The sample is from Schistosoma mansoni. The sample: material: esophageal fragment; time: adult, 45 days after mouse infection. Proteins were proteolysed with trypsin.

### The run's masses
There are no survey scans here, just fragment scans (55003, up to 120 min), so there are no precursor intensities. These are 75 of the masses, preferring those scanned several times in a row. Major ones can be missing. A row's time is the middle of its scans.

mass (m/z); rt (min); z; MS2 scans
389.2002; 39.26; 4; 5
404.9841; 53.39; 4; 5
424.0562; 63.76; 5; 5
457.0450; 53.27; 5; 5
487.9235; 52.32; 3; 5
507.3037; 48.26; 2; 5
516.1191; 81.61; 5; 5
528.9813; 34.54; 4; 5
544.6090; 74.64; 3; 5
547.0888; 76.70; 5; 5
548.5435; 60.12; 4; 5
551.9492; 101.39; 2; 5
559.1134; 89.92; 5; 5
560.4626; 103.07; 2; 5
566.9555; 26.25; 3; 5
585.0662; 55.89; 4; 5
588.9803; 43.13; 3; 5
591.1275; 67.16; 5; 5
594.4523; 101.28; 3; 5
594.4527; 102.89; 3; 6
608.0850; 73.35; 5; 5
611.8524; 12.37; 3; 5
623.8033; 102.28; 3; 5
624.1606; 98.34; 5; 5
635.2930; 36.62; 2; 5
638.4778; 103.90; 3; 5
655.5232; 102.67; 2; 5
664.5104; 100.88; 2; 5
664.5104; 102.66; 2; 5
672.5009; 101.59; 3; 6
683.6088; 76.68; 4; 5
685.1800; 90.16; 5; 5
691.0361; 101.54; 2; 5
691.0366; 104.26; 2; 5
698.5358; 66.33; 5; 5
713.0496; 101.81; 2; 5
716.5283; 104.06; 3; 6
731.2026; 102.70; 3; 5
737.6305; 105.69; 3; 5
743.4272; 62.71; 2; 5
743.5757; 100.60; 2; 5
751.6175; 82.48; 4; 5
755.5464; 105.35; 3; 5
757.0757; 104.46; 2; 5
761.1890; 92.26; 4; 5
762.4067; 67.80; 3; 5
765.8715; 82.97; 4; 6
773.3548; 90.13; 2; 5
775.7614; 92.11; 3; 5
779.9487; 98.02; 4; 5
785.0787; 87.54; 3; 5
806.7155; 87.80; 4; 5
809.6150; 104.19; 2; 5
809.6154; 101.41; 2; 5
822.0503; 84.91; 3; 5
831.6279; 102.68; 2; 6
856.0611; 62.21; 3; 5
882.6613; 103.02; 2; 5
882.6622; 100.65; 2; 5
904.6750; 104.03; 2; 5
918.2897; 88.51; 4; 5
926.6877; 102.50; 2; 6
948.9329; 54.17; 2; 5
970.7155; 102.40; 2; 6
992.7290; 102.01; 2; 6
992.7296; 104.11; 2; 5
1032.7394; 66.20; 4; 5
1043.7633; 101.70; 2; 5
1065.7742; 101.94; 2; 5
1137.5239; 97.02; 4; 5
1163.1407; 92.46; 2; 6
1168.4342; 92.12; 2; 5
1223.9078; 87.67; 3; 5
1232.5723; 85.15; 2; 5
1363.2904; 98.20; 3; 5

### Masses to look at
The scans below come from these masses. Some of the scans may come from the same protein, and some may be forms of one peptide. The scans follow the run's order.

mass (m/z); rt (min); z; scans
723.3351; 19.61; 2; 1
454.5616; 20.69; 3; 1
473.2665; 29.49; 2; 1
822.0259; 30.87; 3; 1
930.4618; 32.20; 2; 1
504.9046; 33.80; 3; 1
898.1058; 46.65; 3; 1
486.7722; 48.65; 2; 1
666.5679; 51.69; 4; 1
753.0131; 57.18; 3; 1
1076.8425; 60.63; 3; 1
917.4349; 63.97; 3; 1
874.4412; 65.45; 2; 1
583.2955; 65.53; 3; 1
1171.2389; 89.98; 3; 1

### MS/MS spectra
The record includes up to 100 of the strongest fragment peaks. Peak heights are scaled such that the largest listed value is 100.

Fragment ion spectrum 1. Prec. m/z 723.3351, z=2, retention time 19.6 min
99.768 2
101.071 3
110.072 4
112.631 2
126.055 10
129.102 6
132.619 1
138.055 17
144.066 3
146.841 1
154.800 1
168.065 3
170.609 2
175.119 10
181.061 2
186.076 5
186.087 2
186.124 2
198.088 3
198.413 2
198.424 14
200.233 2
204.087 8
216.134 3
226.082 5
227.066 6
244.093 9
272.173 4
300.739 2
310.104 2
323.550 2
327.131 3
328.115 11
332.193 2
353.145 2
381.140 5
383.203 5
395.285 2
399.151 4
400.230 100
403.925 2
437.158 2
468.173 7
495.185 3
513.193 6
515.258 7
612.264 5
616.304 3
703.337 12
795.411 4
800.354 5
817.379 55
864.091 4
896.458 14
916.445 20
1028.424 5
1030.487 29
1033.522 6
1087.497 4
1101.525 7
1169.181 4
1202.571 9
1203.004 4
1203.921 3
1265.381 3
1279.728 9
Top candidate: QDTANVNSTDPQR (prob. 0.99)
Protein: Putative arf gtpase-activating protein (A0A3Q0KTV1)
Matched peaks: 175.119 y1, 400.230 y3, 515.258 y4, 616.304 y5, 703.337 y6, 817.379 y7, 916.445 y8, 1030.487 y9, 1101.525 y10, 1202.571 y11, 244.093 b2, 383.203 y3-17, 800.354 y7-17, 226.082 b2-18, 227.066 b2-17, 327.131 b3-18, 328.115 b3-17, 399.151 b4-17, 513.193 b5-17, 612.264 b6-17, 1028.424 b10-18, 101.071 a1, 186.087 int(AN)

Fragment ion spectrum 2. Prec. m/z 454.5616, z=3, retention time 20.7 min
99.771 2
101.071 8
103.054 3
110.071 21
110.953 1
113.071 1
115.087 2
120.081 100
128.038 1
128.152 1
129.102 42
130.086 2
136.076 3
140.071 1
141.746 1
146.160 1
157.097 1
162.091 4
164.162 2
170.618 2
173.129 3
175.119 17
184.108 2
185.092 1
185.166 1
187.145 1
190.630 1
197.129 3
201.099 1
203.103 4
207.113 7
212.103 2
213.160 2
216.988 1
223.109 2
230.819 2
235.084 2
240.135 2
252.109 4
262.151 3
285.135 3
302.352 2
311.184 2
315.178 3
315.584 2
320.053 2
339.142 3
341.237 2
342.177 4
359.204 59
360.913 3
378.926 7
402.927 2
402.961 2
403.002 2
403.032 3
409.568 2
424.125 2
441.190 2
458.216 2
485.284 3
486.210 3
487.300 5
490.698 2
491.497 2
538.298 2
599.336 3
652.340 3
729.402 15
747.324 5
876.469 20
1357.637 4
Top candidate: FSNHFNQKPSR (prob. 0.99)
Protein: Putative arf gtpase-activating protein (A0A3Q0KTV1)
Matched peaks: 175.119 y1, 262.151 y2, 359.204 y3, 487.300 y4, 729.402 y6, 876.469 y7, 486.210 b4, 747.324 b6, 342.177 y3-17, 207.113 a2, 458.216 a4, 157.097 int(PS-28), 185.092 int(PS), 252.109 int(NH), 285.135 int(HF), 339.142 int(SNH), 101.071 immonium Q, 110.071 immonium H, 120.081 immonium F

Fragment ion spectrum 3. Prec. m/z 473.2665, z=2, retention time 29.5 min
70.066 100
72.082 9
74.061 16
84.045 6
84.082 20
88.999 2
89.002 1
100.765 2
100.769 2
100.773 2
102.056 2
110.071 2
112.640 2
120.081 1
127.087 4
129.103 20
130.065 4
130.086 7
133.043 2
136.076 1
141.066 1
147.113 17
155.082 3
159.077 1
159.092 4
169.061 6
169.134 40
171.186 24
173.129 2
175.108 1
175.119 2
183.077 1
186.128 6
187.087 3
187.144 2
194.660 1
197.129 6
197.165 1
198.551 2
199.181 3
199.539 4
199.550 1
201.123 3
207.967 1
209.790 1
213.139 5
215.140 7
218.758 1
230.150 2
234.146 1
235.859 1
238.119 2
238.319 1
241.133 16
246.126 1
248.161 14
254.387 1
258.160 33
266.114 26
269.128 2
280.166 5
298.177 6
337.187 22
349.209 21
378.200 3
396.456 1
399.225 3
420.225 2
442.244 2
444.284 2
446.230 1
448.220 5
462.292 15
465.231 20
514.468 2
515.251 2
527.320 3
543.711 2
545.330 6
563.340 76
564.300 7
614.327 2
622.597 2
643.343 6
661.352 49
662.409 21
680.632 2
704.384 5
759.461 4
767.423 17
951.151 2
Top candidate: EGPVTLTTK (prob. 0.99)
Protein: Putative arf gtpase-activating protein (A0A3Q0KTV1)
Matched peaks: 147.113 y1, 248.161 y2, 349.209 y3, 462.292 y4, 563.340 y5, 662.409 y6, 759.461 y7, 129.103 y1-18, 130.086 y1-17, 230.150 y2-18, 444.284 y4-18, 545.330 y5-18, 169.061 b2-18, 266.114 b3-18, 102.056 a1, 159.077 a2, 127.087 int(GP-28), 155.082 int(GP), 169.134 int(PV-28), 173.129 int(VT-28), 187.144 int(TL-28), 197.129 int(PV), 201.123 int(VT), 215.140 int(TL), 280.166 int(PVT-18), 298.177 int(PVT), 70.066 immonium P, 72.082 immonium V, 74.061 immonium T, 84.045 immonium E-18, 84.082 immonium K-17
Probably co-isolated: WVPVSSGSK, charge 2, m/z 473.75; its peaks: 234.146 y2, 378.200 y4, 465.231 y5, 564.300 y6, 661.352 y7

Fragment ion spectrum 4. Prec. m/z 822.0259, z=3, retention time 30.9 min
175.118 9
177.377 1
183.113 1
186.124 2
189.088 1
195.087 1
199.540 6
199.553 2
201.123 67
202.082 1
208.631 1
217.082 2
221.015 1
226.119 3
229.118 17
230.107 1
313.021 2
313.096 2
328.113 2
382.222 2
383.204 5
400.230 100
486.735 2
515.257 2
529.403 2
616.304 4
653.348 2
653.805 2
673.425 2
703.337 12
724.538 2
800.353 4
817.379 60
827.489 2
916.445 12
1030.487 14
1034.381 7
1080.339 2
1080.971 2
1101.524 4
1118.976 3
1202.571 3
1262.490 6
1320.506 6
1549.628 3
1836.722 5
Compared with scan 1, this peptide measures about 1018.40 Da heavier. The peaks in common include scan 1's y4, y5, y6, y7, y8, y9, y10 and y11. Moved by the same mass: scan 1's b2 to 1262.490 (b10 here).
Top candidate: DITDEC(cam)ERQDTANVNSTDPQR (prob. 0.99)
Protein: Putative arf gtpase-activating protein (A0A3Q0KTV1)
Matched peaks: 175.118 y1, 400.230 y3, 515.257 y4, 616.304 y5, 703.337 y6, 817.379 y7, 916.445 y8, 1030.487 y9, 1101.524 y10, 1202.571 y11, 229.118 b2, 1262.490 b10, 382.222 y3-18, 383.204 y3-17, 800.353 y7-17, 201.123 a2, 189.088 int(ST), 202.082 int(NS), 217.082 int(TD), 226.119 int(PQ)

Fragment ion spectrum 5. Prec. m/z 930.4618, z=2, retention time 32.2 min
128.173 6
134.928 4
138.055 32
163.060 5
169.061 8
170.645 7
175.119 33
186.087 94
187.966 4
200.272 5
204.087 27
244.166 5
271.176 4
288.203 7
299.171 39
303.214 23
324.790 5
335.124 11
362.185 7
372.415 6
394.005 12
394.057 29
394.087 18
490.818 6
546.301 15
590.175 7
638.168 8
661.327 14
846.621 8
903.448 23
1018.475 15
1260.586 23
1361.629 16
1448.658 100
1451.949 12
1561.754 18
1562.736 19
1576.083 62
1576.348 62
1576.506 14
Top candidate: GQILSTNQDLEDNEKR (prob. 0.99)
Protein: Putative arf gtpase-activating protein (A0A3Q0KTV1)
Matched peaks: 175.119 y1, 303.214 y2, 546.301 y4, 661.327 y5, 903.448 y7, 1018.475 y8, 1260.586 y10, 1361.629 y11, 1448.658 y12, 1561.754 y13, 186.087 b2, 299.171 b3, 169.061 b2-17, 271.176 a3

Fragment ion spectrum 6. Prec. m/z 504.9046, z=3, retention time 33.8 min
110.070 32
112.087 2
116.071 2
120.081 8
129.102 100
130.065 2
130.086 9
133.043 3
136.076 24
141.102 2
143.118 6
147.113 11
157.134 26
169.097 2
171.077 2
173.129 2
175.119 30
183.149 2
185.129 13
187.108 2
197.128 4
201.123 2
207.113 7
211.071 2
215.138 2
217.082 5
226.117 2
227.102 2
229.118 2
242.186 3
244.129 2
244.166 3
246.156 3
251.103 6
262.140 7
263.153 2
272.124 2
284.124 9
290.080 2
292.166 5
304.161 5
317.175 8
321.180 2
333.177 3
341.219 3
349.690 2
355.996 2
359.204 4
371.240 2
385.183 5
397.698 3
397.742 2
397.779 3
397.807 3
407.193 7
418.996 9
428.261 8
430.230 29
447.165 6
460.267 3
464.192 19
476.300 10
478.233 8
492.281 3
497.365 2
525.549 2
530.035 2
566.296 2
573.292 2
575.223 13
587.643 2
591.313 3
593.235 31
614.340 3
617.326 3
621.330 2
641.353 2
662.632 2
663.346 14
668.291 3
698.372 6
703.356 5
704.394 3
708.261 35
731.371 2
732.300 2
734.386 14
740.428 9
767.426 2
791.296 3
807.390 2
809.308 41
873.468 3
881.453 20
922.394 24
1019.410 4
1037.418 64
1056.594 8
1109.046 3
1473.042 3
Top candidate: LAYKDITDEC(cam)ER (prob. 0.99)
Protein: Putative arf gtpase-activating protein (A0A3Q0KTV1)
Matched peaks: 175.119 y1, 304.161 y2, 464.192 y3, 593.235 y4, 708.261 y5, 809.308 y6, 922.394 y7, 1037.418 y8, 185.129 b2, 591.313 b5, 704.394 b6, 447.165 y3-17, 575.223 y4-18, 791.296 y6-18, 1019.410 y8-18, 157.134 a2, 197.128 int(IT-18), 201.123 int(DI-28), 215.138 int(IT), 217.082 int(TD), 229.118 int(DI), 244.129 int(KD), 290.080 int(EC(cam)), 292.166 int(YK), 407.193 int(YKD), 478.233 int(AYKD), 112.087 immonium R-17, 133.043 immonium C(cam), 136.076 immonium Y

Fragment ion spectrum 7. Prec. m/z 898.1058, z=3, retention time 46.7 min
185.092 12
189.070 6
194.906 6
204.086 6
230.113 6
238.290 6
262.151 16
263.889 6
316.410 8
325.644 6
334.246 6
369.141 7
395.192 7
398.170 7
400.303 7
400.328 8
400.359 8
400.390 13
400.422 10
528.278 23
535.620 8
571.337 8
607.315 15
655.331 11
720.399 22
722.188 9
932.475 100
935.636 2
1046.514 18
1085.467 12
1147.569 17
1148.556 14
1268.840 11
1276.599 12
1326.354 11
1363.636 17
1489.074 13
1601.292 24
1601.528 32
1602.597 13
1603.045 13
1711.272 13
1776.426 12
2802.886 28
Top candidate: SPSKQPTSLSSTQSETNPDLSELMK (prob. 0.90)
Protein: Putative arf gtpase-activating protein (A0A3Q0KTV1)
Matched peaks: 607.315 y5, 720.399 y6, 932.475 y8, 1046.514 y9, 1147.569 y10, 1276.599 y11, 1363.636 y12, 185.092 b2, 528.278 b5, 655.331 int(PDLSEL)

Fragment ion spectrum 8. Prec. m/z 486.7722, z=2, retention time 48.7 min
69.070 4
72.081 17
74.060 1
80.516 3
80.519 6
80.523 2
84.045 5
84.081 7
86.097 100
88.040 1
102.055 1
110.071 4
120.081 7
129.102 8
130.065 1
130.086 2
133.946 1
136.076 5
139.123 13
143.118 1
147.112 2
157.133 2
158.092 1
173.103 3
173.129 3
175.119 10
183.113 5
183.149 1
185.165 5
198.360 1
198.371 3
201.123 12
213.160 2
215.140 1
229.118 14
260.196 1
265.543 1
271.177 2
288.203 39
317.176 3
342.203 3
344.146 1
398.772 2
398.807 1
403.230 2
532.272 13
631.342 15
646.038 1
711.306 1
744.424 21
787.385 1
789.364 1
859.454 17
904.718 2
Top candidate: IDLVEDIR (prob. 0.99)
Protein: deoxyhypusine synthase (A0A3Q0KH08)
Matched peaks: 175.119 y1, 288.203 y2, 403.230 y3, 532.272 y4, 631.342 y5, 744.424 y6, 859.454 y7, 229.118 b2, 342.203 b3, 158.092 y1-17, 271.177 y2-17, 201.123 a2, 185.165 int(LV-28), 213.160 int(LV), 344.146 int(VED), 72.081 immonium V, 84.045 immonium E-18, 86.097 immonium L/I, 88.040 immonium D, 102.055 immonium E

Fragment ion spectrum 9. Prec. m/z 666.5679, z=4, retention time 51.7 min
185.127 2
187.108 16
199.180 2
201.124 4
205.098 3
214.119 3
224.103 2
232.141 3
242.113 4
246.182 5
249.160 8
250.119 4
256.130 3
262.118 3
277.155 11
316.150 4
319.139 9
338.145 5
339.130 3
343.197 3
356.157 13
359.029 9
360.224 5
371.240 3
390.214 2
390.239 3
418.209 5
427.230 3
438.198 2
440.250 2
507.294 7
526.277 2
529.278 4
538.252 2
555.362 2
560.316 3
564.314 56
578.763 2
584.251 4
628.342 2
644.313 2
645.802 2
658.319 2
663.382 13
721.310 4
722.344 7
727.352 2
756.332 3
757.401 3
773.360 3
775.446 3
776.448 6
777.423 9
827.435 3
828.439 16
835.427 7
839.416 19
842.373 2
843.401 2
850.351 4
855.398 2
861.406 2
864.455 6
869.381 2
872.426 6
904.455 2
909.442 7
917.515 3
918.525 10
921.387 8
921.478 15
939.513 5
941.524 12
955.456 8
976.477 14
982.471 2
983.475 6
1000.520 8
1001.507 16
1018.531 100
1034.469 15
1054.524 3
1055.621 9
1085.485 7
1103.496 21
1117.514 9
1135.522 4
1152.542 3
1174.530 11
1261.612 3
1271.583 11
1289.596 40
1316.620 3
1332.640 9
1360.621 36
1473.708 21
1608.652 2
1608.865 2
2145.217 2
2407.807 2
Top candidate: no peptide assigned

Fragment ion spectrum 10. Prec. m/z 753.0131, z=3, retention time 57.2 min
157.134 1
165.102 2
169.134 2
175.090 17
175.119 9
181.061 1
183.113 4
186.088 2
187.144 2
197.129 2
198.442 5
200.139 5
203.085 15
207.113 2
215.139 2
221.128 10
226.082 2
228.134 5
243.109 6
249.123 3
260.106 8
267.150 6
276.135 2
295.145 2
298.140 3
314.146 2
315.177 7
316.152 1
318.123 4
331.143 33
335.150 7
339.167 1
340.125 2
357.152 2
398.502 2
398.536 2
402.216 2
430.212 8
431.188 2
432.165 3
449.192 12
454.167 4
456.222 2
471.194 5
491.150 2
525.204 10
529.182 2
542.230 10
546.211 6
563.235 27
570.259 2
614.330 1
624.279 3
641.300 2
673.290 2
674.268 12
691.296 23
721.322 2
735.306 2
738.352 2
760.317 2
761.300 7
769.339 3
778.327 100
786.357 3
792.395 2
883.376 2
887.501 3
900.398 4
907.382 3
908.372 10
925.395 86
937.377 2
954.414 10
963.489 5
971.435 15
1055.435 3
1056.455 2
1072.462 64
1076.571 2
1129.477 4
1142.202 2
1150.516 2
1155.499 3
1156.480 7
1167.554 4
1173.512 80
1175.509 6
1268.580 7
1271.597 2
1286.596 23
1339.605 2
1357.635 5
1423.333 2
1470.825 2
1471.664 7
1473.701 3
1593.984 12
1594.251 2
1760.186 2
Top candidate: AMQVGGNQNALTFFSQNNC(cam)R (prob. 0.99)
Protein: Putative arf gtpase-activating protein (A0A3Q0KTV1)
Matched peaks: 175.119 y1, 335.150 y2, 449.192 y3, 563.235 y4, 691.296 y5, 778.327 y6, 925.395 y7, 1072.462 y8, 1173.512 y9, 1286.596 y10, 1357.635 y11, 1471.664 y12, 203.085 b2, 331.143 b3, 430.212 b4, 786.357 b8, 900.398 b9, 971.435 b10, 318.123 y2-17, 432.165 y3-17, 546.211 y4-17, 674.268 y5-17, 760.317 y6-18, 761.300 y6-17, 907.382 y7-18, 908.372 y7-17, 1055.435 y8-17, 1155.499 y9-18, 1156.480 y9-17, 1268.580 y10-18, 883.376 b9-17, 954.414 b10-17, 1167.554 b12-18, 175.090 a2, 402.216 a4, 186.088 int(NA), 187.144 int(LT-28), 197.129 int(LT-18), 200.139 int(QV-28), 215.139 int(LT), 221.128 int(TF-28), 228.134 int(QV), 243.109 int(NQ), 249.123 int(TF), 260.106 int(MQ), 267.150 int(FF-28), 295.145 int(FF), 314.146 int(QNA), 357.152 int(NQN)

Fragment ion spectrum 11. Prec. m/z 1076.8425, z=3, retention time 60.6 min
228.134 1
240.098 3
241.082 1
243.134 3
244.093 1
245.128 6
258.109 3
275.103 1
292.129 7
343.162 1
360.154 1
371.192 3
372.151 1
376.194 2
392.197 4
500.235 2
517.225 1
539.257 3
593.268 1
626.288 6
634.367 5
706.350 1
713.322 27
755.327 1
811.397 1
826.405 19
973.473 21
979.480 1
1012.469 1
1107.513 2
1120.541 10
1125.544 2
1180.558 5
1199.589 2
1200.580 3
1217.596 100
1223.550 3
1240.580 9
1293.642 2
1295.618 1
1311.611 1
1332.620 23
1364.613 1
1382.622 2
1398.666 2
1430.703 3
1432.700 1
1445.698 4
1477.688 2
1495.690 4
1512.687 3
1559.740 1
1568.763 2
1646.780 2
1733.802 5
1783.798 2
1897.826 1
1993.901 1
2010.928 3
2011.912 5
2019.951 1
Top candidate: IEQENSAPTHTSSLSSNLDPFFISSYSNR (prob. 0.99)
Protein: Putative arf gtpase-activating protein (A0A3Q0KTV1)
Matched peaks: 376.194 y3, 539.257 y4, 626.288 y5, 713.322 y6, 826.405 y7, 973.473 y8, 1120.541 y9, 1217.596 y10, 1332.620 y11, 1445.698 y12, 1559.740 y13, 1646.780 y14, 1733.802 y15, 1180.558 y21(2+), 243.134 b2, 371.192 b3, 500.235 b4, 1107.513 b10, 1382.622 b13, 1495.690 b14, 1783.798 b17, 2011.912 b19, 1199.589 y10-18, 755.327 b7-17, 1364.613 b13-18, 1477.688 b14-18, 1993.901 b19-18, 228.134 int(NL), 240.098 int(EQ-18), 244.093 int(EN), 245.128 int(PF), 258.109 int(EQ), 343.162 int(NLD), 360.154 int(DPF), 372.151 int(QEN), 392.197 int(PFF)

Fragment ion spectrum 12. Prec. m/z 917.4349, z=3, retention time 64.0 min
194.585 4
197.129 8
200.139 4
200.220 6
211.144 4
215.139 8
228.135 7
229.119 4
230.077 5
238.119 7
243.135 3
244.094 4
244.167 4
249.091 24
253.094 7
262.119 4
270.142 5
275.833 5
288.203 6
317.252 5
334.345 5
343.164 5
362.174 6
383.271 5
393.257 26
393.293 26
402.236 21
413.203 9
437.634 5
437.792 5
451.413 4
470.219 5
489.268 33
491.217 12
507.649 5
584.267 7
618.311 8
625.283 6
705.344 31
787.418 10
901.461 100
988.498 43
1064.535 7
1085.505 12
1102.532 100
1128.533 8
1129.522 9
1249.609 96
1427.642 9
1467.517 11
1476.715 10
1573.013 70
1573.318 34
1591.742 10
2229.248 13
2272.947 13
Top candidate: M(ox)TLEQSVGPTVDNLFNSPVSESGPTK (prob. 0.90)
Protein: Putative arf gtpase-activating protein (A0A3Q0KTV1)
Matched peaks: 402.236 y4, 489.268 y5, 618.311 y6, 705.344 y7, 901.461 y9, 988.498 y10, 1102.532 y11, 1249.609 y12, 1476.715 y14, 1591.742 y15, 249.091 b2, 362.174 b3, 491.217 b4, 1085.505 y11-17, 197.129 int(PV), 200.139 int(NL-28), 215.139 int(TL), 228.135 int(NL), 230.077 int(DN), 243.135 int(LE), 262.119 int(FN), 343.164 int(DNL), 413.203 int(PTVD)

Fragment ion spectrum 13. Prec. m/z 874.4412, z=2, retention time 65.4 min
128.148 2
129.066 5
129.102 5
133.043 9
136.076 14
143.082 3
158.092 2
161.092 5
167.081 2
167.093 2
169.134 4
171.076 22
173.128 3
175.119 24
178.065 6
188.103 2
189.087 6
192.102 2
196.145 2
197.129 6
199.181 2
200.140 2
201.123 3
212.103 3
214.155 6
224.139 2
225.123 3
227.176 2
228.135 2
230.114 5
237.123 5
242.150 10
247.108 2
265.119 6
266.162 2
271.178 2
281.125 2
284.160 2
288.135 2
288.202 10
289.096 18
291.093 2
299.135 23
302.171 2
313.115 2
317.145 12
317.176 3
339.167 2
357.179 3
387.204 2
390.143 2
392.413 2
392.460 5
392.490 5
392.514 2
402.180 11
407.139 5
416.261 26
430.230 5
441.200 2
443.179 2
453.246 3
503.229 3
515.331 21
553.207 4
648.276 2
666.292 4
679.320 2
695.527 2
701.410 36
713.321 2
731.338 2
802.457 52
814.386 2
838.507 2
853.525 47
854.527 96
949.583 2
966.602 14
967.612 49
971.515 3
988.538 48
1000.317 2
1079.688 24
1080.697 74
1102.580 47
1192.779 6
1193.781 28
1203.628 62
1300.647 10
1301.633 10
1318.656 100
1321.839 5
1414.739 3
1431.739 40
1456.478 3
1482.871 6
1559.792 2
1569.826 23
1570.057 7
Top candidate: STQLDTNWTWVQLR (prob. 0.99)
Protein: Putative arf gtpase-activating protein (A0A3Q0KTV1)
Matched peaks: 175.119 y1, 288.202 y2, 416.261 y3, 515.331 y4, 701.410 y5, 802.457 y6, 988.538 y7, 1102.580 y8, 1203.628 y9, 1318.656 y10, 1431.739 y11, 1559.792 y12, 189.087 b2, 317.145 b3, 430.230 b4, 158.092 y1-17, 271.178 y2-17, 971.515 y7-17, 1300.647 y10-18, 1301.633 y10-17, 171.076 b2-18, 299.135 b3-18, 161.092 a2, 200.140 int(VQ-28), 212.103 int(TQ-18), 214.155 int(QL-28), 228.135 int(VQ), 230.114 int(TQ), 242.150 int(QL), 288.135 int(WT), 357.179 int(QLD), 387.204 int(TWV), 402.180 int(TNW)
Probably co-isolated: YTC(cam)QILLPNQIILR, charge 2, m/z 872.99; its peaks: 265.119 b2, 553.207 b4, 666.292 b5, 853.525 y7, 1079.688 y9, 1192.779 y10

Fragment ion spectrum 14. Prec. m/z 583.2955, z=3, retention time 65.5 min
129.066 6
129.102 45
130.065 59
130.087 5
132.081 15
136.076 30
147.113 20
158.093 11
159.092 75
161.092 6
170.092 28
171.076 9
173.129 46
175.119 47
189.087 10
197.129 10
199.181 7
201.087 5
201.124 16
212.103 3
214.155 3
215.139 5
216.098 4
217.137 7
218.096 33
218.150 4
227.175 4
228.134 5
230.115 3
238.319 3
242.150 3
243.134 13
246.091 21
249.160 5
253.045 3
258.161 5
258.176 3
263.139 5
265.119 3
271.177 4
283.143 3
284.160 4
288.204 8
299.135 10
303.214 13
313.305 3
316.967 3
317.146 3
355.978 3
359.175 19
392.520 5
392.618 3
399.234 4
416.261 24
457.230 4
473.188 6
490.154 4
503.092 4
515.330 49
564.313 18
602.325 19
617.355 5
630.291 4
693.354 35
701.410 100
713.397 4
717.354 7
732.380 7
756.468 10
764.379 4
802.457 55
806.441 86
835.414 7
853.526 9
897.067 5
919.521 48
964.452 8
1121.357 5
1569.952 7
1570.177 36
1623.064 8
Same neutral mass as scan 13, at another charge and at about the same time. The peaks in common include scan 13's b2, b3, y1, y2, y3, y4, y5 and y6.
Top candidate: STQLDTNWTWVQLR (prob. 0.99)
Protein: Putative arf gtpase-activating protein (A0A3Q0KTV1)
Matched peaks: 175.119 y1, 288.204 y2, 416.261 y3, 515.330 y4, 701.410 y5, 802.457 y6, 189.087 b2, 317.146 b3, 158.093 y1-17, 271.177 y2-17, 399.234 y3-17, 171.076 b2-18, 299.135 b3-18, 161.092 a2, 159.092 immonium W

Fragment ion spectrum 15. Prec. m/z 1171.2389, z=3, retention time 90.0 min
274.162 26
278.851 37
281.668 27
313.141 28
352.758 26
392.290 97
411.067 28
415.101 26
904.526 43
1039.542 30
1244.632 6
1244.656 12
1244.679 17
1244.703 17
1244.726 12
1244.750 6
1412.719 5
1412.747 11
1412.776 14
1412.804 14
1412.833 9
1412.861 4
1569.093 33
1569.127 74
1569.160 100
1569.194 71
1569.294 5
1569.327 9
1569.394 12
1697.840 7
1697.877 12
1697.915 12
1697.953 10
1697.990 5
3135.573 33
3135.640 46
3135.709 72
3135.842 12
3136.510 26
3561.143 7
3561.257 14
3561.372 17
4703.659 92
Top candidate: no confident match

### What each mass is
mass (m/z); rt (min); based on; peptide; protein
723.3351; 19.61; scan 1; QDTANVNSTDPQR; Putative arf gtpase-activating protein (A0A3Q0KTV1)
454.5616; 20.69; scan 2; FSNHFNQKPSR; Putative arf gtpase-activating protein (A0A3Q0KTV1)
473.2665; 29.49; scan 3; EGPVTLTTK; Putative arf gtpase-activating protein (A0A3Q0KTV1)
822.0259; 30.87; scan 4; DITDEC(cam)ERQDTANVNSTDPQR; Putative arf gtpase-activating protein (A0A3Q0KTV1)
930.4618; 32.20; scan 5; GQILSTNQDLEDNEKR; Putative arf gtpase-activating protein (A0A3Q0KTV1)
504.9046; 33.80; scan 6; LAYKDITDEC(cam)ER; Putative arf gtpase-activating protein (A0A3Q0KTV1)
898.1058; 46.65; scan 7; SPSKQPTSLSSTQSETNPDLSELMK; Putative arf gtpase-activating protein (A0A3Q0KTV1)
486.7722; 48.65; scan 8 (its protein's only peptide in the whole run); IDLVEDIR; deoxyhypusine synthase (A0A3Q0KH08) (rests on one peptide)
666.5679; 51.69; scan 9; not assigned; -
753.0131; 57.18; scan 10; AMQVGGNQNALTFFSQNNC(cam)R; Putative arf gtpase-activating protein (A0A3Q0KTV1)
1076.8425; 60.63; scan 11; IEQENSAPTHTSSLSSNLDPFFISSYSNR; Putative arf gtpase-activating protein (A0A3Q0KTV1)
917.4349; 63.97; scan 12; M(ox)TLEQSVGPTVDNLFNSPVSESGPTK; Putative arf gtpase-activating protein (A0A3Q0KTV1)
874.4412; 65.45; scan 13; STQLDTNWTWVQLR; Putative arf gtpase-activating protein (A0A3Q0KTV1)
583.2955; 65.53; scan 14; STQLDTNWTWVQLR; Putative arf gtpase-activating protein (A0A3Q0KTV1)
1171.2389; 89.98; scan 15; not assigned; -

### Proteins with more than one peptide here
- Scans 1, 2, 3, 4, 5, 6, 7, 10, 11, 12, 13 and 14: 11 peptides of Putative arf gtpase-activating protein (A0A3Q0KTV1). These scans cover residues 66-99, 166-200, 247-262, 272-296, 326-354, 396-406 and 421-445 of its 532 residues.